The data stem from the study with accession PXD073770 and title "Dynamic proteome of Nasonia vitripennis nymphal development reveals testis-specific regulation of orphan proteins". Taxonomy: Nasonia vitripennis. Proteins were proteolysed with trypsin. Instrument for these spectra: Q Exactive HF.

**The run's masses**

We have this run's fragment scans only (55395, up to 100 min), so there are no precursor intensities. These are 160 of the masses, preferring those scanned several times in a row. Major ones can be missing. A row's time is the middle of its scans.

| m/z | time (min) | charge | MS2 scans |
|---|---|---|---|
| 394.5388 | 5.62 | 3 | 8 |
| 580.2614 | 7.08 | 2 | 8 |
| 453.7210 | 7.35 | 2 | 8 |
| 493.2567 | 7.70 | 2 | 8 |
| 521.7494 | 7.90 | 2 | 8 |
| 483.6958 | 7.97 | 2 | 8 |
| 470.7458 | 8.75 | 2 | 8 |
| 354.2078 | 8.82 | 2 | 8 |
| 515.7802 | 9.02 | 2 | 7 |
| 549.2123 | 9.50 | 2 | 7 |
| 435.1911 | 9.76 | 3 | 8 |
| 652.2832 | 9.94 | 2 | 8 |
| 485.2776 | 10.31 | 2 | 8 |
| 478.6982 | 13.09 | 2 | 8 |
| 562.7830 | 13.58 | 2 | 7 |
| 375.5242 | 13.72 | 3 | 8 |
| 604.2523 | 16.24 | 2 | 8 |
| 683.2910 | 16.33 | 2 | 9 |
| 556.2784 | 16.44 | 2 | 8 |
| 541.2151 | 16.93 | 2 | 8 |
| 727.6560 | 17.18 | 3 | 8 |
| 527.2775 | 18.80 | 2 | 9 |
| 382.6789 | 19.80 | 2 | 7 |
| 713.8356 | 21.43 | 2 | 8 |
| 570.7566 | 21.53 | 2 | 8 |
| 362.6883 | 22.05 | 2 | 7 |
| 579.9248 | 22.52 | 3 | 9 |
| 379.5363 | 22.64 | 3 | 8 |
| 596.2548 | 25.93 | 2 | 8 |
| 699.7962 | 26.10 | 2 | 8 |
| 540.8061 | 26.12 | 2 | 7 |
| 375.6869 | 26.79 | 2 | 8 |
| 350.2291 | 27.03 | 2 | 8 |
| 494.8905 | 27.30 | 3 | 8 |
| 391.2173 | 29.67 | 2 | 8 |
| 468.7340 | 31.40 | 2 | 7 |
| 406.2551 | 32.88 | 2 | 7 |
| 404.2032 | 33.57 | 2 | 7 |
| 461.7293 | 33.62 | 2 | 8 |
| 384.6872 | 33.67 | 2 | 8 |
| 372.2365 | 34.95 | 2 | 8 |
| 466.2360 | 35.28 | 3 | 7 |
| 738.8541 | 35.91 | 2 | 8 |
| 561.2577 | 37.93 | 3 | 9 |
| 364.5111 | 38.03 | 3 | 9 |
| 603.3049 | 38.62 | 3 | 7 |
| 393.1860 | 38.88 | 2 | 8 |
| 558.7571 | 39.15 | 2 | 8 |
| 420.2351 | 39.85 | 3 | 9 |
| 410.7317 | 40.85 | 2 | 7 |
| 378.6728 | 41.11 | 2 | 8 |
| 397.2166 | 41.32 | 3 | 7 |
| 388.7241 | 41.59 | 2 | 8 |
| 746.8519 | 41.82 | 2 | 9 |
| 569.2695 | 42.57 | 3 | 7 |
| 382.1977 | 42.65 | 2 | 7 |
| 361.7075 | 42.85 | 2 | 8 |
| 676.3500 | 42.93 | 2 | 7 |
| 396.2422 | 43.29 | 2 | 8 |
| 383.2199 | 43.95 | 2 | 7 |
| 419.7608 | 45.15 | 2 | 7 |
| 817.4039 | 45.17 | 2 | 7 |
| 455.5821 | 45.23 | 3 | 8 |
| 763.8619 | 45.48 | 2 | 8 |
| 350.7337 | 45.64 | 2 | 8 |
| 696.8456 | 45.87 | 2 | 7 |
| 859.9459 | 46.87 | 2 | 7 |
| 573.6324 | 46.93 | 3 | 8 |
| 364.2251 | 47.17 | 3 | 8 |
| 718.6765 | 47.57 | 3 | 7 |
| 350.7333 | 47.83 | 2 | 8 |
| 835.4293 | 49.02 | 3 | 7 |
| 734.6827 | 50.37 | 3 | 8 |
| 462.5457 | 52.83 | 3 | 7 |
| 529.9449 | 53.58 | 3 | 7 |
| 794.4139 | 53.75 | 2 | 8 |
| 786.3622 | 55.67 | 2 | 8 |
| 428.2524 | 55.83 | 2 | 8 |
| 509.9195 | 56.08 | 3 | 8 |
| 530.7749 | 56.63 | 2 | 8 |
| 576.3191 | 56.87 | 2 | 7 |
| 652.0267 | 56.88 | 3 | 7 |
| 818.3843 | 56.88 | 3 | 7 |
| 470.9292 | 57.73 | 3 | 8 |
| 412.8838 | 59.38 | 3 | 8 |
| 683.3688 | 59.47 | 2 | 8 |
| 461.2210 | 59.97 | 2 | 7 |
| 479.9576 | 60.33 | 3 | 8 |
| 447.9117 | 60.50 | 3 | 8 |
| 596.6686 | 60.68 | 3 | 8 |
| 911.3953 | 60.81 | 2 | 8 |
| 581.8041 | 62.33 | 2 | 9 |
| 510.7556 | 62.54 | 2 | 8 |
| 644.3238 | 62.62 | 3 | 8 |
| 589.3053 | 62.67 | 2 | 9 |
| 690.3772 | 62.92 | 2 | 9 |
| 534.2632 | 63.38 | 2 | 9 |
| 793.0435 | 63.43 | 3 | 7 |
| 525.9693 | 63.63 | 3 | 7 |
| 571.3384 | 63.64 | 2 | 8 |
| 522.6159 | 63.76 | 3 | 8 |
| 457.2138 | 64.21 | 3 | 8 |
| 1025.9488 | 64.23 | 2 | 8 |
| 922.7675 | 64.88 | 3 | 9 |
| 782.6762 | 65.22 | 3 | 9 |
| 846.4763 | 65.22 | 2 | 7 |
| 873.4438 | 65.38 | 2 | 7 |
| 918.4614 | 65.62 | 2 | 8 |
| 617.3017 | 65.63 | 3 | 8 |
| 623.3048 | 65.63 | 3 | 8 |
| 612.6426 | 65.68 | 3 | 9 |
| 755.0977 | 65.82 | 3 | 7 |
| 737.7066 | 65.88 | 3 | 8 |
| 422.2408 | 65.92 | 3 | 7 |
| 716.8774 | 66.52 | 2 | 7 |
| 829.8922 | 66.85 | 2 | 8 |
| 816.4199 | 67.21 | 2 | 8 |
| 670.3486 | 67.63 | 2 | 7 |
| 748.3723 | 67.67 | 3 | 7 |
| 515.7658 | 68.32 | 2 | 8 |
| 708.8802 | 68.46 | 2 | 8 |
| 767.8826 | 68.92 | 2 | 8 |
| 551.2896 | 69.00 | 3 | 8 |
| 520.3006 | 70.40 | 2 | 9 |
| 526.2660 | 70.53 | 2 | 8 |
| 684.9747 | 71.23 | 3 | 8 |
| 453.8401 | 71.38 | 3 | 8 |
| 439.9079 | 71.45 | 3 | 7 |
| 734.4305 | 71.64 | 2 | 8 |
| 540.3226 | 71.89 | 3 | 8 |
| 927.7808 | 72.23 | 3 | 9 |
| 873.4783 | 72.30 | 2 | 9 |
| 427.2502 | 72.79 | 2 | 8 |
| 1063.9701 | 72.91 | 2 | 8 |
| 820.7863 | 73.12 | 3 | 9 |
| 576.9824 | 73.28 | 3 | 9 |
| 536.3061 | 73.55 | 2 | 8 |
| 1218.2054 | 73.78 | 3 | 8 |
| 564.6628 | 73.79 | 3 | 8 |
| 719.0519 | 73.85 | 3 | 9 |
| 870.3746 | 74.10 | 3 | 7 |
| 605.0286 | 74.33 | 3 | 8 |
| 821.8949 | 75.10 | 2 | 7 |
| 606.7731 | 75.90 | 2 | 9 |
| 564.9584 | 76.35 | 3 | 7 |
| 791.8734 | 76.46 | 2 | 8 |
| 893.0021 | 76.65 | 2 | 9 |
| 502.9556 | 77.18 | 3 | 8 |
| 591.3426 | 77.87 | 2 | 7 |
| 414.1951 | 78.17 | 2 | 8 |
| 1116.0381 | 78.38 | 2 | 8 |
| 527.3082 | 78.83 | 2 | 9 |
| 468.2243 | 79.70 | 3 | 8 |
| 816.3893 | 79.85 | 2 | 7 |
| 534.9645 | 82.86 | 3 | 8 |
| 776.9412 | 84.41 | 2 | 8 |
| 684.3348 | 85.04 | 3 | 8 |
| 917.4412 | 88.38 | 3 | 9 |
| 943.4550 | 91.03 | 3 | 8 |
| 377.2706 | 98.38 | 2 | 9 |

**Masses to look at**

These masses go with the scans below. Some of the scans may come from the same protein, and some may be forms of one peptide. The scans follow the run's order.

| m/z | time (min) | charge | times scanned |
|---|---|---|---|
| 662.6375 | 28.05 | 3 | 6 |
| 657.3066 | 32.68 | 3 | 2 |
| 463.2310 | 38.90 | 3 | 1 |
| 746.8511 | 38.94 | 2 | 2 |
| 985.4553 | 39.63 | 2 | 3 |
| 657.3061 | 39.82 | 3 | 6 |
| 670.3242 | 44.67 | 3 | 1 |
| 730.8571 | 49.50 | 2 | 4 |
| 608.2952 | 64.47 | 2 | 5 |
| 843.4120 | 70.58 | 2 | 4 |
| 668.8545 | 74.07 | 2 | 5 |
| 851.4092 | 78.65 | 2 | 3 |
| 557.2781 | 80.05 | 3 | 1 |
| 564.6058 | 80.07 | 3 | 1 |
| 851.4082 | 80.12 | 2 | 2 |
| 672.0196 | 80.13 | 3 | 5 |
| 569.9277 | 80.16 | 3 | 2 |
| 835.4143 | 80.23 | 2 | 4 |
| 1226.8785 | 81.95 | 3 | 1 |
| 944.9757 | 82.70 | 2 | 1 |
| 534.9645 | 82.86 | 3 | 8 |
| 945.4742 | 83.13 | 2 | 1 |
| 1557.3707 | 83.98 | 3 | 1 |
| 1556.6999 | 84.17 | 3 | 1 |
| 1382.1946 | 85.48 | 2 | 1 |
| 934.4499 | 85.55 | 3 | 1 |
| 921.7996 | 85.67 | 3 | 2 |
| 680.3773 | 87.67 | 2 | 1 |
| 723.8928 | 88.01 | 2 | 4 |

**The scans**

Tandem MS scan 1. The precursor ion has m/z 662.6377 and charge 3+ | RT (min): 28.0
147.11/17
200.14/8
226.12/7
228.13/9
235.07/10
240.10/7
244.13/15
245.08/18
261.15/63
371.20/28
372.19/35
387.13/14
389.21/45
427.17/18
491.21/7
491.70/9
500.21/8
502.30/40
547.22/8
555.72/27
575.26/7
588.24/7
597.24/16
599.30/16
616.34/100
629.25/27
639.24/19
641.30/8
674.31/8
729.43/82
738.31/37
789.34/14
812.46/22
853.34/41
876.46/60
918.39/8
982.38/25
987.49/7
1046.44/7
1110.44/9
Marked peaks:
y5: 616.34
y6: 729.43
y2: 261.15
y7: 876.46
y3: 389.21
b7: 853.34
y4: 502.30
b6: 738.31
y3-NH3: 372.19
y3-H2O: 371.20
b10(2+): 629.25
b9(2+): 555.72
b8: 982.38
y7-CH4SO: 812.46
b5: 639.24
int DE: 245.08
b7(2+): 427.17
y1: 147.11
y2-NH3: 244.13
int LN: 228.13
b8(2+): 491.70
b9: 1110.44
b9-NH3(2+): 547.22
p-CH4SO(3+): 641.30
int LN-CO: 200.14
y8-NH3: 987.49
Top hit: M[+31.9898]SMKEVDEQM[+15.9949]LNIQNK
Probability: 65%
Alternatives: MSM[+31.9898]KEVDEQM[+15.9949]LNIQNK 20%
From: Tubulin beta chain (100114292, A0A7M7G7H9)

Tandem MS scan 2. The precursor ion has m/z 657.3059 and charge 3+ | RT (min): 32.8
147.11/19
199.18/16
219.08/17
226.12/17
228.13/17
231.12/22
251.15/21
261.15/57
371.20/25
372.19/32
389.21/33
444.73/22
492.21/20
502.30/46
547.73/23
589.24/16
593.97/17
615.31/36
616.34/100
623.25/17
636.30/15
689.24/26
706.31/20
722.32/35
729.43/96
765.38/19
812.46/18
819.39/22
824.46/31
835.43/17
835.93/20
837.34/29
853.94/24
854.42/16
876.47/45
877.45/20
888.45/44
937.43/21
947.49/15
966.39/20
Marked peaks:
y5: 616.34
y6: 729.43
y2: 261.15
y4: 502.30
y7: 876.47
b6: 722.32
y3: 389.21
y3-NH3: 372.19
b7: 837.34
y3-H2O: 371.20
b9(2+): 547.73
b8: 966.39
int SM[+15.9949]KE: 492.21
y1: 147.11
int LN: 228.13
b2: 219.08
b5: 623.25
Top hit: MSM[+15.9949]KEVDEQM[+15.9949]LNIQNK
Probability: 80%
Alternatives: M[+15.9949]SMKEVDEQM[+15.9949]LNIQNK 20%
From: Tubulin beta chain (100114292, A0A7M7G7H9)

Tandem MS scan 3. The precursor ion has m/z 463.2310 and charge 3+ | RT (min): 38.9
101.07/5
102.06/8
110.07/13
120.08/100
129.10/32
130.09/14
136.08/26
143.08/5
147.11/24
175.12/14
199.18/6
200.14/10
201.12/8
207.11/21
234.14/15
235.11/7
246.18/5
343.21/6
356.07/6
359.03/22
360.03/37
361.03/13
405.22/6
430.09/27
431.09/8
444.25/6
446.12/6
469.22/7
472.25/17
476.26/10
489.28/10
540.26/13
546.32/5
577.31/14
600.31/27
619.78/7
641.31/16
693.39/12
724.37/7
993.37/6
Marked peaks:
b2-NH3(2+): 120.08
b5: 600.31
b4: 472.25
y5: 641.31
y1: 175.12
y5-CH4SO: 577.31
y4: 540.26
y4-CH4SO: 476.26
imm E: 102.06
y3: 469.22
y3-CH4SO: 405.22
b3: 343.21
imm Q: 101.07
Top hit: RVSEQFTAM[+15.9949]FR
Probability: 99%
Alternatives: nothing close
From: Tubulin beta chain (100114292, A0A7M7G7H9)

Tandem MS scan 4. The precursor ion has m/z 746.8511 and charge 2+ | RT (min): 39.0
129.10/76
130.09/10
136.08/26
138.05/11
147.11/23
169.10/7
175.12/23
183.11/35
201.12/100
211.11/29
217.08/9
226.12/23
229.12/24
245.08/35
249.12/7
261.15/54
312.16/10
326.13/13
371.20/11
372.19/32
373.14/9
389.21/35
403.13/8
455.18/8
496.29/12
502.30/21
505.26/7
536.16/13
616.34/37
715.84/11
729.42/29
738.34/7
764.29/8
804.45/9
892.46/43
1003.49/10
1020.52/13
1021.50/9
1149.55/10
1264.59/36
Marked peaks:
a2: 201.12
y1-H2O: 129.10
y2: 261.15
y7: 892.46
y5: 616.34
y10: 1264.59
int DE: 245.08
y3: 389.21
y3-NH3: 372.19
b2-H2O: 211.11
y6: 729.42
b2: 229.12
y1: 147.11
y4: 502.30
b3-H2O: 326.13
y8: 1020.52
int DEQM[+31.9898]: 536.16
y3-H2O: 371.20
y9: 1149.55
y1-NH3: 130.09
y8-NH3: 1003.49
int DEQ: 373.14
int DE-CO: 217.08
b6: 764.29
b4-H2O: 455.18
p-NH3(2+): 738.34
Top hit: EVDEQM[+31.9898]LNIQNK
Probability: 90%
Alternatives: nothing close
From: Tubulin beta chain (100114292, A0A7M7G7H9)

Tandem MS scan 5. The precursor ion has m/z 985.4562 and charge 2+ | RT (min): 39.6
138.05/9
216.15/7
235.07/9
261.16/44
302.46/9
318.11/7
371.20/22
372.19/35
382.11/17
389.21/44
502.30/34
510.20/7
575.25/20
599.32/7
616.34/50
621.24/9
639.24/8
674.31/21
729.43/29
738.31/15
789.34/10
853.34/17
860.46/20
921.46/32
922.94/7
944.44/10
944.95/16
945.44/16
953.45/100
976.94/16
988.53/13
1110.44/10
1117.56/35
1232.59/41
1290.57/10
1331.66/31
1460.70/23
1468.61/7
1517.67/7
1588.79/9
Relative to scan 4, the neutral mass is about 477.21 Da heavier. Shared peaks include that scan's y2, y3, y4, y5 and y6.
Marked peaks:
p-CH4SO(2+): 953.45
y5: 616.34
y2: 261.16
y3: 389.21
y10: 1232.59
y9: 1117.56
y3-NH3: 372.19
y4: 502.30
y11: 1331.66
y6: 729.43
y12: 1460.70
y3-H2O: 371.20
b6-CH4SO: 674.31
b5-CH4SO: 575.25
y7: 860.46
b7: 853.34
b3: 382.11
p-NH3(2+): 976.94
b6: 738.31
y8: 988.53
b9: 1110.44
b7-CH4SO: 789.34
b10(2+): 621.24
y13: 1588.79
b2: 235.07
b5: 639.24
b12: 1468.61
y5-NH3: 599.32
b3-CH4SO: 318.11
b4: 510.20
Top hit: M[+15.9949]SM[+15.9949]KEVDEQMLNIQNK
Probability: 99%
Alternatives: nothing close
From: Tubulin beta chain (100114292, A0A7M7G7H9)

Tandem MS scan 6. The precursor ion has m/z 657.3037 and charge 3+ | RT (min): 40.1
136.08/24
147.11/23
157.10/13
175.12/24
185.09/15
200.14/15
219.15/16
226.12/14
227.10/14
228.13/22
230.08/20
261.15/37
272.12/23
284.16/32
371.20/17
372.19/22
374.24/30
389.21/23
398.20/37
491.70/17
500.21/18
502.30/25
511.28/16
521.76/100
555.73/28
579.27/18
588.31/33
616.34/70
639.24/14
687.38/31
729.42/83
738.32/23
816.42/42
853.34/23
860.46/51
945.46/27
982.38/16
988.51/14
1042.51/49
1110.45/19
Same neutral mass as scan 5, at another charge. The peaks in common include scan 5's b9, y2, y3, y4, y5, y6, y7 and y8.
Marked peaks:
y6: 729.42
y5: 616.34
y7: 860.46
y2: 261.15
b9(2+): 555.73
y4: 502.30
y3: 389.21
b7: 853.34
y1: 147.11
b6: 738.32
y3-NH3: 372.19
int LN: 228.13
b9: 1110.45
y3-H2O: 371.20
b8(2+): 491.70
b8: 982.38
int LN-CO: 200.14
b5: 639.24
y8: 988.51
Top hit: M[+15.9949]SM[+15.9949]KEVDEQMLNIQNK
Probability: 99%
Alternatives: nothing close
From: Tubulin beta chain (100114292, A0A7M7G7H9)
Another precursor seems to contribute: VGDPEEVNALDR [z=2] - b2 157.10, y1 175.12, b3 272.12, y5 588.31, y6 687.38, y7 816.42, y8 945.46, y9 1042.51

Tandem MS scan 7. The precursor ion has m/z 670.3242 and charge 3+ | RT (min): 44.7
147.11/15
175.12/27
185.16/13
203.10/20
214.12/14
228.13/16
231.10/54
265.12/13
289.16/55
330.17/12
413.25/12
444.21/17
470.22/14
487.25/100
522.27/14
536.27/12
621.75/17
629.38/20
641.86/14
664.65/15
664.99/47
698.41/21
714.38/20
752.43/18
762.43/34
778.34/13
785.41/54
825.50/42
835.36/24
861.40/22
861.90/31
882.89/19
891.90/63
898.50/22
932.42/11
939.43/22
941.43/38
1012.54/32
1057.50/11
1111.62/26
Marked peaks: none made
Top hit: none found

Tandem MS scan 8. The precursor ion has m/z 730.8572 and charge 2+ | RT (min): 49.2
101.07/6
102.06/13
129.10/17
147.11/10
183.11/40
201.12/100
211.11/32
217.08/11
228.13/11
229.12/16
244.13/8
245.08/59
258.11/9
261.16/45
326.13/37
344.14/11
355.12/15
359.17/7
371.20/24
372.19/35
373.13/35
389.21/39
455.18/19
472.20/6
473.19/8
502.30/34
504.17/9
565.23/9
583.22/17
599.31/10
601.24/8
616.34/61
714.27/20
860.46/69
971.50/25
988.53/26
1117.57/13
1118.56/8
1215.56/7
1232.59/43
Against scan 4, the neutral mass is about 31.99 Da lighter. Shared peaks include scan 4's b2, y1, y2, y3, y4 and y5. Shifted by that mass: that scan's y7 to 860.46, y8 to 988.53, y9 to 1117.57, y10 to 1232.59.
Marked peaks:
a2: 201.12
y7: 860.46
y5: 616.34
int DE: 245.08
y2: 261.16
y10: 1232.59
y3: 389.21
b3-H2O: 326.13
int DEQ: 373.13
y3-NH3: 372.19
y4: 502.30
b2-H2O: 211.11
y8: 988.53
y8-NH3: 971.50
y3-H2O: 371.20
b6-H2O: 714.27
b4-H2O: 455.18
y1-H2O: 129.10
b2: 229.12
int DEQ-H2O: 355.12
a1: 102.06
y9: 1117.57
int DE-CO: 217.08
b3: 344.14
int LN: 228.13
y5-NH3: 599.31
y1: 147.11
int DEQM: 504.17
int EQ: 258.11
b5: 601.24
b4: 473.19
y2-NH3: 244.13
y10-NH3: 1215.56
int MLN: 359.17
int VDEQ: 472.20
imm Q: 101.07
Top hit: EVDEQMLNIQNK
Probability: 99%
Alternatives: nothing close
From: Tubulin beta chain (100114292, A0A7M7G7H9)

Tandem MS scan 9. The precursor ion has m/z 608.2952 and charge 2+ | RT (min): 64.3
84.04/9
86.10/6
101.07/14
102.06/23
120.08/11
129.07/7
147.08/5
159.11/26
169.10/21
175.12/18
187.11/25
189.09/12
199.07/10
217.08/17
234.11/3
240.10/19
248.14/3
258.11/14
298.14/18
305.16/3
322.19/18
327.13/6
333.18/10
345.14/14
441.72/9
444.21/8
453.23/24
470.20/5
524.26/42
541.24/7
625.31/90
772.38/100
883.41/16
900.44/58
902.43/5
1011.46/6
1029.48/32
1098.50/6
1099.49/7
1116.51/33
Marked peaks:
y6: 772.38
y5: 625.31
y7: 900.44
y4: 524.26
y9: 1116.51
y8: 1029.48
a2: 159.11
b2: 187.11
y3: 453.23
imm E: 102.06
b2-H2O: 169.10
int EQ-H2O: 240.10
y1: 175.12
b3-H2O: 298.14
y2: 322.19
int SE: 217.08
y7-NH3: 883.41
int EQ: 258.11
imm Q: 101.07
int SEQ: 345.14
int SE-CO: 189.09
imm F: 120.08
int SE-H2O: 199.07
imm E-H2O: 84.04
y7-H2O(2+): 441.72
b4: 444.21
y9-NH3: 1099.49
y9-H2O: 1098.50
int SEQ-H2O: 327.13
y8-H2O: 1011.46
y2-NH3: 305.16
Top hit: VSEQFTAMFR
Probability: 99%
Alternatives: nothing close
From: Tubulin beta chain (100114292, A0A7M7G7H9)

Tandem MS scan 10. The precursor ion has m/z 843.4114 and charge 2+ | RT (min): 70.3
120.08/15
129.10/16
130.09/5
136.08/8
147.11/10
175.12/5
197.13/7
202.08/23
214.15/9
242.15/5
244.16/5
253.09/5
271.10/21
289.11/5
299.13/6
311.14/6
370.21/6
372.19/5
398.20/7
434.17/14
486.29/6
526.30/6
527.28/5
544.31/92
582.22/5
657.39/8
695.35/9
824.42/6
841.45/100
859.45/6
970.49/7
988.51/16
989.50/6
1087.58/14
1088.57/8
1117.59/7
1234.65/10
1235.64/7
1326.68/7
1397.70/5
Marked peaks:
y7-H2O: 841.45
y5: 544.31
b2: 202.08
b3-H2O: 271.10
y1-H2O: 129.10
y8: 988.51
imm F: 120.08
y9: 1087.58
b4-H2O: 434.17
y1: 147.11
y10: 1234.65
y6: 657.39
imm Y: 136.08
int PSNV: 398.20
y8-H2O: 970.49
y7: 859.45
y5-H2O: 526.30
int PSN: 299.13
int YF: 311.14
y11: 1397.70
y5-NH3: 527.28
b5-NH3: 582.22
y1-NH3: 130.09
b3: 289.11
Top hit: NSSYFVEW[+15.9949]IPSNVK
Probability: 90%
Alternatives: nothing close
From: Tubulin beta chain (100114292, A0A7M7G7H9)

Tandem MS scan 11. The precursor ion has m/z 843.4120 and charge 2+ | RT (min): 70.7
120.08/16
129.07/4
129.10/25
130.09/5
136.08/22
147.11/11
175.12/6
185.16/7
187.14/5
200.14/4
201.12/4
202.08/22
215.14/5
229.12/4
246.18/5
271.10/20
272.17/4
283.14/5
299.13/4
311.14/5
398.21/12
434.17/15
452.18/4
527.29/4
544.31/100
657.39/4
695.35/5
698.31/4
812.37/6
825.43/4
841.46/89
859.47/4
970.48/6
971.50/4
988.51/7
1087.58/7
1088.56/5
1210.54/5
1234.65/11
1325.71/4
Same precursor as scan 10 and at about the same time. Recurring here: scan 10's b2, y1, y5, y6, y7, y8, y9 and y10.
Marked peaks:
y5: 544.31
y7-H2O: 841.46
y1-H2O: 129.10
imm Y: 136.08
b2: 202.08
b3-H2O: 271.10
imm F: 120.08
b4-H2O: 434.17
y1: 147.11
y10: 1234.65
y9: 1087.58
y8: 988.51
y8-H2O: 970.48
y1-NH3: 130.09
int YF-CO: 283.14
y2: 246.18
int YF: 311.14
y8-NH3: 971.50
int VE: 229.12
int PSN: 299.13
b4: 452.18
y7: 859.47
b6: 698.31
int VE-CO: 201.12
y5-NH3: 527.29
y6: 657.39
Top hit: NSSYFVEW[+15.9949]IPSNVK
Probability: 90%
Alternatives: nothing close
From: Tubulin beta chain (100114292, A0A7M7G7H9)

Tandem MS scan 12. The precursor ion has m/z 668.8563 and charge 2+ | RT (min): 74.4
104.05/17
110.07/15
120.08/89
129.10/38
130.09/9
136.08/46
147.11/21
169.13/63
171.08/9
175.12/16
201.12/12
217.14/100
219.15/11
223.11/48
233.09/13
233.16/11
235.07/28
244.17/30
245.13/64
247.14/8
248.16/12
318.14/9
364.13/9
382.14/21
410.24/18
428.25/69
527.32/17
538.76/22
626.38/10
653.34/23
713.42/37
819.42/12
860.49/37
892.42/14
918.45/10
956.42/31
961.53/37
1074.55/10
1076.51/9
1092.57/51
Marked peaks:
a2: 217.14
imm F: 120.08
y4: 428.25
b2: 245.13
y10: 1092.57
y1-H2O: 129.10
y7: 713.42
y9: 961.53
y8: 860.49
y2: 244.17
y1: 147.11
y4-H2O: 410.24
y5: 527.32
imm M: 104.05
int MT: 233.09
y6: 626.38
y10-H2O: 1074.55
y1-NH3: 130.09
int MMT: 364.13
Top hit: IMMTFSVVPSPK
Probability: 99%
Alternatives: nothing close
From: Tubulin beta chain (100114292, A0A7M7G7H9)

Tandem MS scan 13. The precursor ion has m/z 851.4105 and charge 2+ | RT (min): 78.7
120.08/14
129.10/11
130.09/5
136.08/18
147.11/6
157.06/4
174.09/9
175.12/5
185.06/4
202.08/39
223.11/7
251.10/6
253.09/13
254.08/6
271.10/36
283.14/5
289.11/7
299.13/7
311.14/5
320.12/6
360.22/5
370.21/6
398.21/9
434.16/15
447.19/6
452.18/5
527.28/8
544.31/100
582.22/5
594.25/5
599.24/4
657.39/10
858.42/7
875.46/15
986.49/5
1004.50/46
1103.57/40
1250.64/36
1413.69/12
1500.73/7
Against scan 11, this peptide measures about 16.00 Da heavier. The peaks in common include that scan's b2, b4, y1, y5 and y6. Moved by the same mass: that scan's y7 to 875.46, y8 to 1004.50, y9 to 1103.57, y10 to 1250.64.
Marked peaks:
y5: 544.31
y8: 1004.50
y9: 1103.57
b2: 202.08
y10: 1250.64
b3-H2O: 271.10
imm Y: 136.08
b4-H2O: 434.16
y7: 875.46
imm F: 120.08
y11: 1413.69
y1-H2O: 129.10
y6: 657.39
a2: 174.09
y5-NH3: 527.28
b3: 289.11
int SY-CO: 223.11
int PSN: 299.13
y12: 1500.73
y1: 147.11
int VEW[+31.9898]: 447.19
int SY: 251.10
y8-H2O: 986.49
b4: 452.18
int FVEW[+31.9898]: 594.25
y1-NH3: 130.09
int YF: 311.14
b5-NH3: 582.22
y3: 360.22
int YF-CO: 283.14
b2-NH3: 185.06
b5: 599.24
Top hit: NSSYFVEW[+31.9898]IPSNVK
Probability: 90%
Alternatives: nothing close
From: Tubulin beta chain (100114292, A0A7M7G7H9)

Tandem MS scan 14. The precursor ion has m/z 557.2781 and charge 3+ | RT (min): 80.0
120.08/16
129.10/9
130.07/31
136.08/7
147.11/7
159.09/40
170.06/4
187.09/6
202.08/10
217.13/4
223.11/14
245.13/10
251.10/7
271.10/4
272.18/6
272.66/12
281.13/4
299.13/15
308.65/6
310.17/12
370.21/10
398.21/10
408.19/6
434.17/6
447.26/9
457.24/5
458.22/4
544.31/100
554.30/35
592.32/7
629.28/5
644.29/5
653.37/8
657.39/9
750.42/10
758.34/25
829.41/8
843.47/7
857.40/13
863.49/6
Compared with scan 10, this peptide measures about 16.00 Da lighter. Recurring here: scan 10's b2, y1, y5 and y6. Moved by the same mass: that scan's y7 to 843.47.
Marked peaks:
y5: 544.31
imm W: 159.09
imm F: 120.08
int PSN: 299.13
int SY-CO: 223.11
y5(2+): 272.66
b2: 202.08
y6: 657.39
y4: 447.26
y1-H2O: 129.10
y1: 147.11
imm Y: 136.08
int SY: 251.10
y7: 843.47
b4-H2O: 434.17
int PSN-H2O: 281.13
b3-H2O: 271.10
Top hit: NSSYFVEWIPSNVK
Probability: 90%
Alternatives: nothing close
From: Tubulin beta chain (100114292, A0A7M7G7H9)

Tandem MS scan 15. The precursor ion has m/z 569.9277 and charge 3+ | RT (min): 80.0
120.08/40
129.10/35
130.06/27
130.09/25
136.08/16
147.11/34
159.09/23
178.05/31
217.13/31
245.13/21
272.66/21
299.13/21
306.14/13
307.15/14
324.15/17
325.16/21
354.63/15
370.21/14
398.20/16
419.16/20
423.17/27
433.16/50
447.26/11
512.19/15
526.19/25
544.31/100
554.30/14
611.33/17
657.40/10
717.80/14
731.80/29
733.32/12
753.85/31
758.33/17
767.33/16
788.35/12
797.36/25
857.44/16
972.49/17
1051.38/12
Marked peaks:
y5: 544.31
imm F: 120.08
y1-H2O: 129.10
y1: 147.11
y12(2+): 753.85
y1-NH3: 130.09
y13(2+): 797.36
imm W: 159.09
int PSN: 299.13
y5(2+): 272.66
int PSNV: 398.20
imm Y: 136.08
b8: 1051.38
y13-H2O(2+): 788.35
y4: 447.26
y6: 657.40
Top hit: NSSYFVEWIPSNVK plus a calcium ion in place of two protons (+37.947 Da), site not determined
Probability: 40%
Alternatives: nothing close
From: Tubulin beta chain (100114292, A0A7M7G7H9), if the peptide is right

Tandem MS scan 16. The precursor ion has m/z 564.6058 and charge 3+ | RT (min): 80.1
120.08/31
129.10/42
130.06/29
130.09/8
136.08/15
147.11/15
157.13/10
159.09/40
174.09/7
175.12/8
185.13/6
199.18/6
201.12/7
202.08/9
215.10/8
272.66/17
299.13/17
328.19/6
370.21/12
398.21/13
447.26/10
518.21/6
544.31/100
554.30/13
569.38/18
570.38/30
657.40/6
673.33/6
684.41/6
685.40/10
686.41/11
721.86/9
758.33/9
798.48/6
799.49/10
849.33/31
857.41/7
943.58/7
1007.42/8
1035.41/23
Marked peaks:
y5: 544.31
y1-H2O: 129.10
imm W: 159.09
b7: 849.33
imm F: 120.08
b8: 1035.41
int PSN: 299.13
y5(2+): 272.66
imm Y: 136.08
y1: 147.11
int PSNV: 398.21
y4: 447.26
b2: 202.08
y1-NH3: 130.09
a8: 1007.42
a2: 174.09
y6: 657.40
Top hit: NSSYFVEWIPSNVK and a sodium ion in place of a proton (+21.982 Da), position not fixed by the fragments
Probability: 40%
Alternatives: nothing close
From: Tubulin beta chain (100114292, A0A7M7G7H9), if the peptide is right

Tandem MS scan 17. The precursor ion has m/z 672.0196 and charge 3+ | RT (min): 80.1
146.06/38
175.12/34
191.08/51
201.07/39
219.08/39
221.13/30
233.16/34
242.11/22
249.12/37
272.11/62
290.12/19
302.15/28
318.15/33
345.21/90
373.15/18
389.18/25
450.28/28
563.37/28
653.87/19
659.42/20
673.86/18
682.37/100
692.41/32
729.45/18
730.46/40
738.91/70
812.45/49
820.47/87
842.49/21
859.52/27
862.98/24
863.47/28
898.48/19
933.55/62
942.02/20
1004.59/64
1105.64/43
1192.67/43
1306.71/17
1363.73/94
Marked peaks:
y12(2+): 682.37
y12: 1363.73
y6: 820.47
y13(2+): 738.91
y8: 1004.59
y7: 933.55
b3-H2O: 272.11
a2: 191.08
y14(2+): 812.45
y9: 1105.64
y10: 1192.67
b2: 219.08
b2-H2O: 201.07
int TF: 249.12
y1: 175.12
y5: 692.41
int TF-CO: 221.13
y4: 563.37
y3: 450.28
y15(2+): 862.98
y17(2+): 942.02
b3: 290.12
y16(2+): 898.48
y11(2+): 653.87
b4-H2O: 373.15
y12-NH3(2+): 673.86
y11: 1306.71
Top hit: MSATFIGNSTAIQELFKR
Probability: 99%
Alternatives: nothing close
From: Tubulin beta chain (100114292, A0A7M7G7H9)

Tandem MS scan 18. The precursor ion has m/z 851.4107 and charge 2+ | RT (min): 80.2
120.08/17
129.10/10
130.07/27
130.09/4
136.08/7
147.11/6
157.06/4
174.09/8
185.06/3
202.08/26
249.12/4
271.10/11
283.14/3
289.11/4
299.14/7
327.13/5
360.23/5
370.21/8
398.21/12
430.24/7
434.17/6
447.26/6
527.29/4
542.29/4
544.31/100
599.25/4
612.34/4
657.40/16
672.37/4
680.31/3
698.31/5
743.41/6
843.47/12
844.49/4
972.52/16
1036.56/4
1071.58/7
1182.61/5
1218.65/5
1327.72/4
Marked peaks: none made
Top hit: no confident match

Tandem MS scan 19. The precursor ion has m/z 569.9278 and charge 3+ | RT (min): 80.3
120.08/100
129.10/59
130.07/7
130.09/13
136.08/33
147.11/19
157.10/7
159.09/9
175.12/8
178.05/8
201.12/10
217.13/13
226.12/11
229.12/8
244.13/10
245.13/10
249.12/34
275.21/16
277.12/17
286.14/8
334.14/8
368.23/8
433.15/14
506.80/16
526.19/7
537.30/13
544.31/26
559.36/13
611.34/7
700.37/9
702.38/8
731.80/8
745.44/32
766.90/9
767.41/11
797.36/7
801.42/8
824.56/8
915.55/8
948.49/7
Marked peaks:
imm F: 120.08
y1-H2O: 129.10
imm Y: 136.08
y5: 544.31
y1: 147.11
y1-NH3: 130.09
imm W: 159.09
y13(2+): 797.36
Top hit: NSSYFVEWIPSNVK, carrying a calcium ion in place of two protons (+37.947 Da) at an undetermined site
Probability: 40%
Alternatives: nothing close
From: Tubulin beta chain (100114292, A0A7M7G7H9), if the peptide is right

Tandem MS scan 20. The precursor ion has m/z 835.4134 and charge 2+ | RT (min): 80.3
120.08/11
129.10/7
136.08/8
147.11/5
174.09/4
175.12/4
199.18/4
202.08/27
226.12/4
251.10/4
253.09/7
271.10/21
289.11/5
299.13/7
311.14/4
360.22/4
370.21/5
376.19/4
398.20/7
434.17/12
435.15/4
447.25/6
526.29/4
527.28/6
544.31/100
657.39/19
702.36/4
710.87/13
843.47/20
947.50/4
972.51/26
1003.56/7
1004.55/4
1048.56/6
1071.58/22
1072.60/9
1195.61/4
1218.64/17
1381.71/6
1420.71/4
The same neutral mass as scan 14, at another charge and at about the same time. Shared peaks include that scan's b2, y1, y4, y5, y6 and y7.
Marked peaks:
y5: 544.31
b2: 202.08
y8: 972.51
y9: 1071.58
b3-H2O: 271.10
y7: 843.47
y6: 657.39
y10: 1218.64
b4-H2O: 434.17
imm F: 120.08
imm Y: 136.08
int PSNV: 398.20
int PSN: 299.13
y1-H2O: 129.10
y5-NH3: 527.28
y4: 447.25
y11: 1381.71
y1: 147.11
b3: 289.11
int SY: 251.10
a2: 174.09
y5-H2O: 526.29
b4-NH3: 435.15
y3: 360.22
int YF: 311.14
int FVE: 376.19
Top hit: NSSYFVEWIPSNVK
Probability: 99%
Alternatives: nothing close
From: Tubulin beta chain (100114292, A0A7M7G7H9)

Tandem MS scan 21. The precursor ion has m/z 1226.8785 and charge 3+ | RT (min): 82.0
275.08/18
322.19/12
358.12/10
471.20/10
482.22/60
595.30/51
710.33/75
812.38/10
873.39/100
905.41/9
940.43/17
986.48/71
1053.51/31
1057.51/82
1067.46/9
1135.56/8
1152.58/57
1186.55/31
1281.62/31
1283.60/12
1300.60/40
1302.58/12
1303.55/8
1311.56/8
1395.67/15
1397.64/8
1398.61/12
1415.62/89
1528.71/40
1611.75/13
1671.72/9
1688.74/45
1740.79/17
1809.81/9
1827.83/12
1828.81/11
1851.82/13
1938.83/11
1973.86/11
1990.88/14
Marked peaks:
y6: 873.39
y11: 1415.62
y8: 1057.51
y5: 710.33
y7: 986.48
y3: 482.22
b10: 1152.58
y4: 595.30
y13: 1688.74
y12: 1528.71
y10: 1300.60
b9: 1053.51
b11: 1281.62
y9: 1186.55
b2: 275.08
b15: 1740.79
b8: 940.43
b12: 1395.67
b17: 1990.88
b14: 1611.75
y14: 1851.82
y2: 322.19
y11-NH3: 1398.61
b16: 1827.83
y15: 1938.83
b17-NH3: 1973.86
b7: 812.38
b3-H2O: 358.12
b4-H2O: 471.20
b16-H2O: 1809.81
y13-NH3: 1671.72
b16-H2O(2+): 905.41
b22(2+): 1311.56
b10-NH3: 1135.56
Top hit: NC[+57.0215]TLSVHQLVENTDESYC[+57.0215]IDNEALYDIC[+57.0215]FR
Probability: 99%
Alternatives: nothing close
From: Tubulin beta chain (100114292, A0A7M7G7H9)

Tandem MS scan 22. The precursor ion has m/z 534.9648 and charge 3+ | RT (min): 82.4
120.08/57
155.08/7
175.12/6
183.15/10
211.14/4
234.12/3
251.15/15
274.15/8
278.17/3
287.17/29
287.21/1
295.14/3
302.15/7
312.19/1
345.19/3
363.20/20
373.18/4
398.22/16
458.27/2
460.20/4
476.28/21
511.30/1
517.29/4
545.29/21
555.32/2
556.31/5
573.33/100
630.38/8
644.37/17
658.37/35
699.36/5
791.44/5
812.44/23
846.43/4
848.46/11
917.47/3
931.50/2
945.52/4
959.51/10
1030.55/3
Marked peaks:
y5: 573.33
imm F: 120.08
b5: 658.37
y5(2+): 287.17
b7: 812.44
b4: 545.29
y4: 476.28
y3: 363.20
y6: 644.37
b3: 398.22
b2: 251.15
y8: 848.46
int IP-CO: 183.15
b8: 959.51
a5: 630.38
int PGF: 302.15
int PG: 155.08
y1: 175.12
y7: 791.44
y5-NH3: 556.31
a4: 517.29
y9: 945.52
int PGFA: 373.18
int IP: 211.14
b9: 1030.55
y5-H2O(2+): 278.17
y3-H2O: 345.19
int FF: 295.14
y4-H2O: 458.27
y5-H2O: 555.32
int PLT: 312.19
Top hit: LHFFIPGFAPLTSR
Probability: 99%
Alternatives: nothing close
From: Tubulin beta chain (100114292, A0A7M7G7H9)

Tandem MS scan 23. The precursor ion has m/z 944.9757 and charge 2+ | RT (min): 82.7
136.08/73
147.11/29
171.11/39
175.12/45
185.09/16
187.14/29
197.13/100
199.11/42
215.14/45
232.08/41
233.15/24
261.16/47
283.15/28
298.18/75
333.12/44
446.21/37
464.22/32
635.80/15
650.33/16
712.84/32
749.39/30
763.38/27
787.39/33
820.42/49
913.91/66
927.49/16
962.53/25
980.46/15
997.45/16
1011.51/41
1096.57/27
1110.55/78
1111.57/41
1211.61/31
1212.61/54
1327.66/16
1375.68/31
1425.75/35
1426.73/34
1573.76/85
Marked peaks:
b2-H2O: 197.13
y14: 1573.76
b3-H2O: 298.18
imm Y: 136.08
y11: 1212.61
b2: 215.14
int C[+57.0215]AT: 333.12
int TP: 199.11
int C[+57.0215]A: 232.08
int TP-CO: 171.11
y4-H2O: 446.21
b13: 1425.75
y14(2+): 787.39
y4: 464.22
y12: 1375.68
a2: 187.14
y2: 233.15
y8: 927.49
Top hit: LTTPTYGDLNHLVC[+57.0215]ATL
Probability: 90%
Alternatives: nothing close
From: Tubulin beta chain (100114292, A0A7M7G7H9)

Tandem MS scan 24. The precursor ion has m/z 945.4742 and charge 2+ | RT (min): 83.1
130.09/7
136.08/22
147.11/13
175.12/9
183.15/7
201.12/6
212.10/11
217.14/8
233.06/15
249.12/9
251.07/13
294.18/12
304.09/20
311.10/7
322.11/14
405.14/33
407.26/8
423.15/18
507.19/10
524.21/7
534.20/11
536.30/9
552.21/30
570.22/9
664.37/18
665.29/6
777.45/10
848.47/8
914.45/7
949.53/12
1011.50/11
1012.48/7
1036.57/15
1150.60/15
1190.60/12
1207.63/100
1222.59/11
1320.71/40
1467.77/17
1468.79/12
Marked peaks:
y11: 1207.63
y12: 1320.71
b4-H2O: 405.14
b5-H2O: 552.21
b3-H2O: 304.09
y5: 664.37
b4: 423.15
y13: 1467.77
b2-H2O: 233.06
y9: 1036.57
y10: 1150.60
b3: 322.11
y1: 147.11
b2: 251.07
y2: 294.18
y11-NH3: 1190.60
y8: 949.53
y6: 777.45
b5: 570.22
int TF: 249.12
y4: 536.30
y7: 848.47
y3: 407.26
y1-NH3: 130.09
b6-H2O: 665.29
Top hit: M[+31.9898]SATFIGNSTAIQELFK
Probability: 90%
Alternatives: nothing close
From: Tubulin beta chain (100114292, A0A7M7G7H9)

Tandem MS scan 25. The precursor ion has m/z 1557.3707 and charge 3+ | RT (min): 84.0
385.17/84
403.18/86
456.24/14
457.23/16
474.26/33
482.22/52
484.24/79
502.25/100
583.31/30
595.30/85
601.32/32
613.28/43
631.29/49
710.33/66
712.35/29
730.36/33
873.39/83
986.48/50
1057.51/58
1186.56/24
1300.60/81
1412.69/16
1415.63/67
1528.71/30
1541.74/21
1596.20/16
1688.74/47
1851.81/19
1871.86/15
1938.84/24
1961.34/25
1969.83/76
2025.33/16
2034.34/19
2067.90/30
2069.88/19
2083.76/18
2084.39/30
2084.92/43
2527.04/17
Marked peaks:
b5: 502.25
b4: 403.18
y4: 595.30
b4-H2O: 385.17
y6: 873.39
y10: 1300.60
b5-H2O: 484.24
y11: 1415.63
y5: 710.33
y8: 1057.51
y3: 482.22
y7: 986.48
y13: 1688.74
b36-H2O(2+): 2084.92
a5: 474.26
b7: 730.36
b6: 601.32
b6-H2O: 583.31
y12: 1528.71
b7-H2O: 712.35
y15: 1938.84
y9: 1186.56
y14: 1851.81
y20: 2527.04
int LVEN: 456.24
Top hit: VSDTVVEPYNC[+57.0215]TLSVHQLVENTDESYC[+57.0215]IDNEALYDIC[+57.0215]FR via the M+2 peak
Probability: 50%
Alternatives: VSDTVVEPYNC[+57.0215]TLSVHQ[+0.9840]LVENTDESYC[+57.0215]IDNEALYDIC[+57.0215]FR via the M+1 peak 25%; VSDTVVEPYNC[+57.0215]TLSVHQLVEN[+0.9840]TDESYC[+57.0215]IDNEALYDIC[+57.0215]FR via the M+1 peak 15%; VSDTVVEPYN[+0.9840]C[+57.0215]TLSVHQLVENTDESYC[+57.0215]IDNEALYDIC[+57.0215]FR via the M+1 peak 5%
From: Tubulin beta chain (100114292, A0A7M7G7H9)

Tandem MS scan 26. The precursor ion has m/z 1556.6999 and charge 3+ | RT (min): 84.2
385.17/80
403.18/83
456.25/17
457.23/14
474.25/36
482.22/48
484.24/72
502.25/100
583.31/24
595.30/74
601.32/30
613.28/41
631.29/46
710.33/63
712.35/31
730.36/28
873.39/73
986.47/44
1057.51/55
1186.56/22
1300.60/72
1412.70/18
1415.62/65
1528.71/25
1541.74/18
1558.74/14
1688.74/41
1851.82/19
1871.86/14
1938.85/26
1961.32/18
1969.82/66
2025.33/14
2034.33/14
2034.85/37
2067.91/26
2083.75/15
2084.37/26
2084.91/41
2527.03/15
Compared with scan 21, this peptide measures about 989.46 Da heavier. Recurring here: that scan's y7, y8, y9, y10, y11, y12, y13 and y15.
Marked peaks:
b5: 502.25
b4: 403.18
b4-H2O: 385.17
y4: 595.30
y6: 873.39
y10: 1300.60
b5-H2O: 484.24
y11: 1415.62
y5: 710.33
y8: 1057.51
y3: 482.22
y7: 986.47
y13: 1688.74
a5: 474.25
b7-H2O: 712.35
b6: 601.32
b7: 730.36
y15: 1938.85
y12: 1528.71
b6-H2O: 583.31
y9: 1186.56
int LVEN: 456.25
y20: 2527.03
Top hit: VSDTVVEPYNC[+57.0215]TLSVHQLVENTDESYC[+57.0215]IDNEALYDIC[+57.0215]FR
Probability: 99%
Alternatives: nothing close
From: Tubulin beta chain (100114292, A0A7M7G7H9)

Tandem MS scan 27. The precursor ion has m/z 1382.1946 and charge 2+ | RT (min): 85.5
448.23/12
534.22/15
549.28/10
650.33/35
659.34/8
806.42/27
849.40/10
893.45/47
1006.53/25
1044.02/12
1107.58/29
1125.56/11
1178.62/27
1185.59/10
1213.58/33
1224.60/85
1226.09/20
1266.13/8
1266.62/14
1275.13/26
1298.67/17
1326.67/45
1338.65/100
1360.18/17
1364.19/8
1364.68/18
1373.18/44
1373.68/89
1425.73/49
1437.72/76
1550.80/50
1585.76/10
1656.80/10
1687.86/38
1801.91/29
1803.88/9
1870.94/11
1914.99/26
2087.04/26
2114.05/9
Against scan 23, this peptide measures about 874.44 Da heavier. Shared peaks include that scan's b13. Moved by the same mass, divided by the ion's charge: scan 23's y2 to 1107.58 (y10 here), y4 to 1338.65 (y12 here), y8 to 1801.91 (y16 here), y11 to 2087.04 (y19 here), y14(2+) to 1224.60 (y22(2+) here).
Marked peaks:
y12: 1338.65
p-NH3(2+): 1373.68
y22(2+): 1224.60
y13: 1437.72
y14: 1550.80
b13: 1425.73
y8: 893.45
b12: 1326.67
p-H2O(2+): 1373.18
y15: 1687.86
y5: 650.33
b11: 1213.58
y16: 1801.91
y10: 1107.58
y7: 806.42
y11: 1178.62
y17: 1914.99
y19: 2087.04
y23(2+): 1275.13
y9: 1006.53
a12: 1298.67
int PTYGD: 534.22
y23-NH3(2+): 1266.62
y3: 448.23
y19(2+): 1044.02
y20(2+): 1125.56
b17: 1870.94
y4: 549.28
b15: 1656.80
b8: 849.40
b14: 1585.76
a11: 1185.59
b20: 2114.05
b6-H2O: 659.34
y23-H2O(2+): 1266.13
Top hit: LTTPTYGDLNHLVC[+57.0215]ATLSGVTTC[+57.0215]LR
Probability: 99%
Alternatives: nothing close
From: Tubulin beta chain (100114292, A0A7M7G7H9)

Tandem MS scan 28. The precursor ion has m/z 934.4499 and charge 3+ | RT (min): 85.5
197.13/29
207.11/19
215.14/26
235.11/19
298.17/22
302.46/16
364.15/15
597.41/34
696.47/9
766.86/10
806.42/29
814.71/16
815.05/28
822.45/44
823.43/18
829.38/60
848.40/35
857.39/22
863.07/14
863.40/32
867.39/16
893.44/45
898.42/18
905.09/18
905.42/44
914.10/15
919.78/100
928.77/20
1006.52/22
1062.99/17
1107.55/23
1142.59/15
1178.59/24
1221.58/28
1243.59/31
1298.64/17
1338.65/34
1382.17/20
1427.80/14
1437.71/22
Marked peaks:
y22(3+): 829.38
y8: 893.44
y12: 1338.65
y23(3+) iso1: 863.40
y22(2+): 1243.59
y7: 806.42
b2-H2O: 197.13
b2: 215.14
y11: 1178.59
y9: 1006.52
b3-H2O: 298.17
y13: 1437.71
p-NH3(3+): 928.77
b16(2+): 898.42
y19(2+): 1062.99
y23(3+): 863.07
Top hit: LTTPTYGDLNHLVC[+57.0215]ATLSGVTTC[+57.0215]LR with a potassium ion in place of a proton (+37.956 Da); the site is not settled
Probability: 40%
Alternatives: nothing close
From: Tubulin beta chain (100114292, A0A7M7G7H9), if the peptide is right

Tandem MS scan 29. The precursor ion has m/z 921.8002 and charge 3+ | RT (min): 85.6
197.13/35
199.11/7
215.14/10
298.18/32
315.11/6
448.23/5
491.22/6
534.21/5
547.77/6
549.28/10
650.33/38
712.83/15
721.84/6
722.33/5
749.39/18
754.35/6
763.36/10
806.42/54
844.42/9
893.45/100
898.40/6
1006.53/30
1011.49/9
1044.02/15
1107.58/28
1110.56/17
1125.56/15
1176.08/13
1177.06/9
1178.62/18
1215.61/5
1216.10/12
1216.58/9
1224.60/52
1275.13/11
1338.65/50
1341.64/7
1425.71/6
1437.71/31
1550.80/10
The same neutral mass as scan 27, at another charge and at about the same time. Shared peaks include scan 27's y11, y12, y13, y14, y19(2+), y20(2+), y22(2+) and y23(2+).
Marked peaks:
y8: 893.45
y7: 806.42
y22(2+): 1224.60
y12: 1338.65
y5: 650.33
b2-H2O: 197.13
b3-H2O: 298.18
y13: 1437.71
y9: 1006.53
y10: 1107.58
y11: 1178.62
y6: 749.39
y20(2+): 1125.56
y19(2+): 1044.02
y21(2+): 1176.08
y22-NH3(2+): 1216.10
y23(2+): 1275.13
y4: 549.28
b2: 215.14
y14: 1550.80
y15(2+): 844.42
int TP: 199.11
y3: 448.23
int PTYGD: 534.21
Top hit: LTTPTYGDLNHLVC[+57.0215]ATLSGVTTC[+57.0215]LR
Probability: 99%
Alternatives: nothing close
From: Tubulin beta chain (100114292, A0A7M7G7H9)

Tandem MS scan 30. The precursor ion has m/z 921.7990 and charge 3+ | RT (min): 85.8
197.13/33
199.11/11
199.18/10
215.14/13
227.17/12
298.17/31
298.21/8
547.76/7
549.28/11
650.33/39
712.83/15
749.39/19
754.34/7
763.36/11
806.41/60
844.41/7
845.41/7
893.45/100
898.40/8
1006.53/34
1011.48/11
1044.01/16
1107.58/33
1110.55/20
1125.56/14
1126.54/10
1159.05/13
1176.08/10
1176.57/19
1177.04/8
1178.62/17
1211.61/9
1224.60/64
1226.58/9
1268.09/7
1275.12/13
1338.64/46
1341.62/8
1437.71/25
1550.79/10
The same neutral mass as scan 27, in a different charge state and at about the same time. Shared peaks include that scan's y11, y12, y13, y14, y19(2+), y20(2+), y22(2+) and y23(2+).
Marked peaks:
y8: 893.45
y22(2+): 1224.60
y7: 806.41
y12: 1338.64
y5: 650.33
y9: 1006.53
b2-H2O: 197.13
y10: 1107.58
b3-H2O: 298.17
y13: 1437.71
y21(2+) iso1: 1176.57
y6: 749.39
y11: 1178.62
y19(2+): 1044.01
y20(2+): 1125.56
y23(2+): 1275.12
b2: 215.14
y4: 549.28
int TP: 199.11
y21(2+): 1176.08
y14: 1550.79
Top hit: LTTPTYGDLNHLVC[+57.0215]ATLSGVTTC[+57.0215]LR
Probability: 99%
Alternatives: nothing close
From: Tubulin beta chain (100114292, A0A7M7G7H9)

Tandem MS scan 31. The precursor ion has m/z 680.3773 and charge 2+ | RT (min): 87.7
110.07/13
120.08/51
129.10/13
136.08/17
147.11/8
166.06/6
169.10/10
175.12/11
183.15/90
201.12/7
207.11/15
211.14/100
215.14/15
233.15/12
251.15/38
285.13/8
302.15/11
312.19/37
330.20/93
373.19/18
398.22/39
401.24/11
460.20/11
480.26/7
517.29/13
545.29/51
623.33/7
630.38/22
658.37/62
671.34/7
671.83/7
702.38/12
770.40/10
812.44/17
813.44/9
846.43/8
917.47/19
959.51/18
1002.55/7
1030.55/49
Relative to scan 22, the neutral mass is about 243.13 Da lighter. Shared peaks include that scan's b2, b3, b4, b5, b7, b8 and b9. Moved by the same mass: scan 22's y4 to 233.15 (y2 here), y5 to 330.20 (y3 here), y6 to 401.24 (y4 here), y9 to 702.38 (y7 here).
Marked peaks:
int IP: 211.14
y3: 330.20
int IP-CO: 183.15
b5: 658.37
imm F: 120.08
b4: 545.29
b9: 1030.55
b3: 398.22
b2: 251.15
y3-H2O: 312.19
a5: 630.38
int PGFA: 373.19
b8: 959.51
b7: 812.44
y2-H2O: 215.14
a4: 517.29
imm H: 110.07
y7: 702.38
y2: 233.15
y4: 401.24
int PGF: 302.15
int AP: 169.10
int HF: 285.13
a9: 1002.55
b8(2+): 480.26
Top hit: LHFFIPGFAPLT
Probability: 99%
Alternatives: nothing close
From: Tubulin beta chain (100114292, A0A7M7G7H9)

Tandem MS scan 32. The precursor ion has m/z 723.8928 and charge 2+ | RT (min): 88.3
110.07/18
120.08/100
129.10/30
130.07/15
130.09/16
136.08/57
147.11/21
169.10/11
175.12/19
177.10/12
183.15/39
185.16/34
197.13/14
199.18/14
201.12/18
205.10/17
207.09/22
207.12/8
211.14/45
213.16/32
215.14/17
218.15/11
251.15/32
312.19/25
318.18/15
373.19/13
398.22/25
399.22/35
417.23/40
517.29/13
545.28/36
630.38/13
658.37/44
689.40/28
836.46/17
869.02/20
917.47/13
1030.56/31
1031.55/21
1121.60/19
Against scan 31, the neutral mass is about 87.03 Da heavier. Recurring here: scan 31's b2, b3, b4, b5 and b9. Shifted by that mass: scan 31's y3 to 417.23 (y4 here).
Marked peaks:
imm F: 120.08
b5: 658.37
y4: 417.23
b4: 545.28
y4-H2O: 399.22
b2: 251.15
b9: 1030.56
int PLT: 312.19
b3: 398.22
y2: 207.09
y10-H2O: 1031.55
imm H: 110.07
int PGFA: 373.19
a5: 630.38
a4: 517.29
Top hit: LHFFIPGFAPLTS
Probability: 99%
Alternatives: nothing close
From: Tubulin beta chain (100114292, A0A7M7G7H9)

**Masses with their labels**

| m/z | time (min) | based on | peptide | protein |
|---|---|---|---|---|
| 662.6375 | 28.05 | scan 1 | M[+31.9898]SMKEVDEQM[+15.9949]LNIQNK (site uncertain) | Tubulin beta chain (A0A7M7G7H9) |
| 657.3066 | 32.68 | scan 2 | MSM[+15.9949]KEVDEQM[+15.9949]LNIQNK (site uncertain) | Tubulin beta chain (A0A7M7G7H9) |
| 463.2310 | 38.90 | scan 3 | RVSEQFTAM[+15.9949]FR | Tubulin beta chain (A0A7M7G7H9) |
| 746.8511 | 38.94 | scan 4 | EVDEQM[+31.9898]LNIQNK | Tubulin beta chain (A0A7M7G7H9) |
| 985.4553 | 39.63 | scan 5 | M[+15.9949]SM[+15.9949]KEVDEQMLNIQNK | Tubulin beta chain (A0A7M7G7H9) |
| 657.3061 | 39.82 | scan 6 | M[+15.9949]SM[+15.9949]KEVDEQMLNIQNK | Tubulin beta chain (A0A7M7G7H9) |
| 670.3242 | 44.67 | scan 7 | unlabelled | - |
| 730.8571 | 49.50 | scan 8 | EVDEQMLNIQNK | Tubulin beta chain (A0A7M7G7H9) |
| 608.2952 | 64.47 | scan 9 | VSEQFTAMFR | Tubulin beta chain (A0A7M7G7H9) |
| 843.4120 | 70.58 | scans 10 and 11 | NSSYFVEW[+15.9949]IPSNVK | Tubulin beta chain (A0A7M7G7H9) |
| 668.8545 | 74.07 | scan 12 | IMMTFSVVPSPK | Tubulin beta chain (A0A7M7G7H9) |
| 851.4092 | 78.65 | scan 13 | NSSYFVEW[+31.9898]IPSNVK | Tubulin beta chain (A0A7M7G7H9) |
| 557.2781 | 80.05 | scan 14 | NSSYFVEWIPSNVK | Tubulin beta chain (A0A7M7G7H9) |
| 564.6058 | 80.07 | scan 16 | NSSYFVEWIPSNVK + a sodium ion in place of a proton (+21.982 Da) (site open) (only a guess) | Tubulin beta chain (A0A7M7G7H9), if the peptide is right |
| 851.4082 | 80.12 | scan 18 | unlabelled | - |
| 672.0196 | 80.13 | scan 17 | MSATFIGNSTAIQELFKR | Tubulin beta chain (A0A7M7G7H9) |
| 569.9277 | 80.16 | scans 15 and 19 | NSSYFVEWIPSNVK + a calcium ion in place of two protons (+37.947 Da) (site open) (only a guess) | Tubulin beta chain (A0A7M7G7H9), if the peptide is right |
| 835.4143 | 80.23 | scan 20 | NSSYFVEWIPSNVK | Tubulin beta chain (A0A7M7G7H9) |
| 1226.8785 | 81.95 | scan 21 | NC[+57.0215]TLSVHQLVENTDESYC[+57.0215]IDNEALYDIC[+57.0215]FR | Tubulin beta chain (A0A7M7G7H9) |
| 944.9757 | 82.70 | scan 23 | LTTPTYGDLNHLVC[+57.0215]ATL | Tubulin beta chain (A0A7M7G7H9) |
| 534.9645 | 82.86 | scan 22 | LHFFIPGFAPLTSR | Tubulin beta chain (A0A7M7G7H9) |
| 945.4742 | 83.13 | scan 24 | M[+31.9898]SATFIGNSTAIQELFK | Tubulin beta chain (A0A7M7G7H9) |
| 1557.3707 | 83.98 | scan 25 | VSDTVVEPYNC[+57.0215]TLSVHQLVENTDESYC[+57.0215]IDNEALYDIC[+57.0215]FR via the M+2 peak (uncertain) | Tubulin beta chain (A0A7M7G7H9) |
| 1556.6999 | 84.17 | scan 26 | VSDTVVEPYNC[+57.0215]TLSVHQLVENTDESYC[+57.0215]IDNEALYDIC[+57.0215]FR | Tubulin beta chain (A0A7M7G7H9) |
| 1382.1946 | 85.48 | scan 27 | LTTPTYGDLNHLVC[+57.0215]ATLSGVTTC[+57.0215]LR | Tubulin beta chain (A0A7M7G7H9) |
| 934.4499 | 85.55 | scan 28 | LTTPTYGDLNHLVC[+57.0215]ATLSGVTTC[+57.0215]LR plus a potassium ion in place of a proton (+37.956 Da), site not determined (only a guess) | Tubulin beta chain (A0A7M7G7H9), if the peptide is right |
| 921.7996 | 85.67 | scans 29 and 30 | LTTPTYGDLNHLVC[+57.0215]ATLSGVTTC[+57.0215]LR | Tubulin beta chain (A0A7M7G7H9) |
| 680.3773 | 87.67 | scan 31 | LHFFIPGFAPLT | Tubulin beta chain (A0A7M7G7H9) |
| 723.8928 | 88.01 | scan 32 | LHFFIPGFAPLTS | Tubulin beta chain (A0A7M7G7H9) |

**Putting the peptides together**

- Scans 1, 2, 3, 4, 5, 6, 8, 9, 10, 11, 12, 13, 14, 17, 20, 21, 22, 23, 24, 25, 26, 27, 29, 30, 31 and 32: 15 peptides of Tubulin beta chain (100114292, A0A7M7G7H9). These scans cover residues 163-213, 217-241, 263-276, 321-350 and 363-390 of its 446 residues. Scans 15, 16, 19 and 28 may belong here too.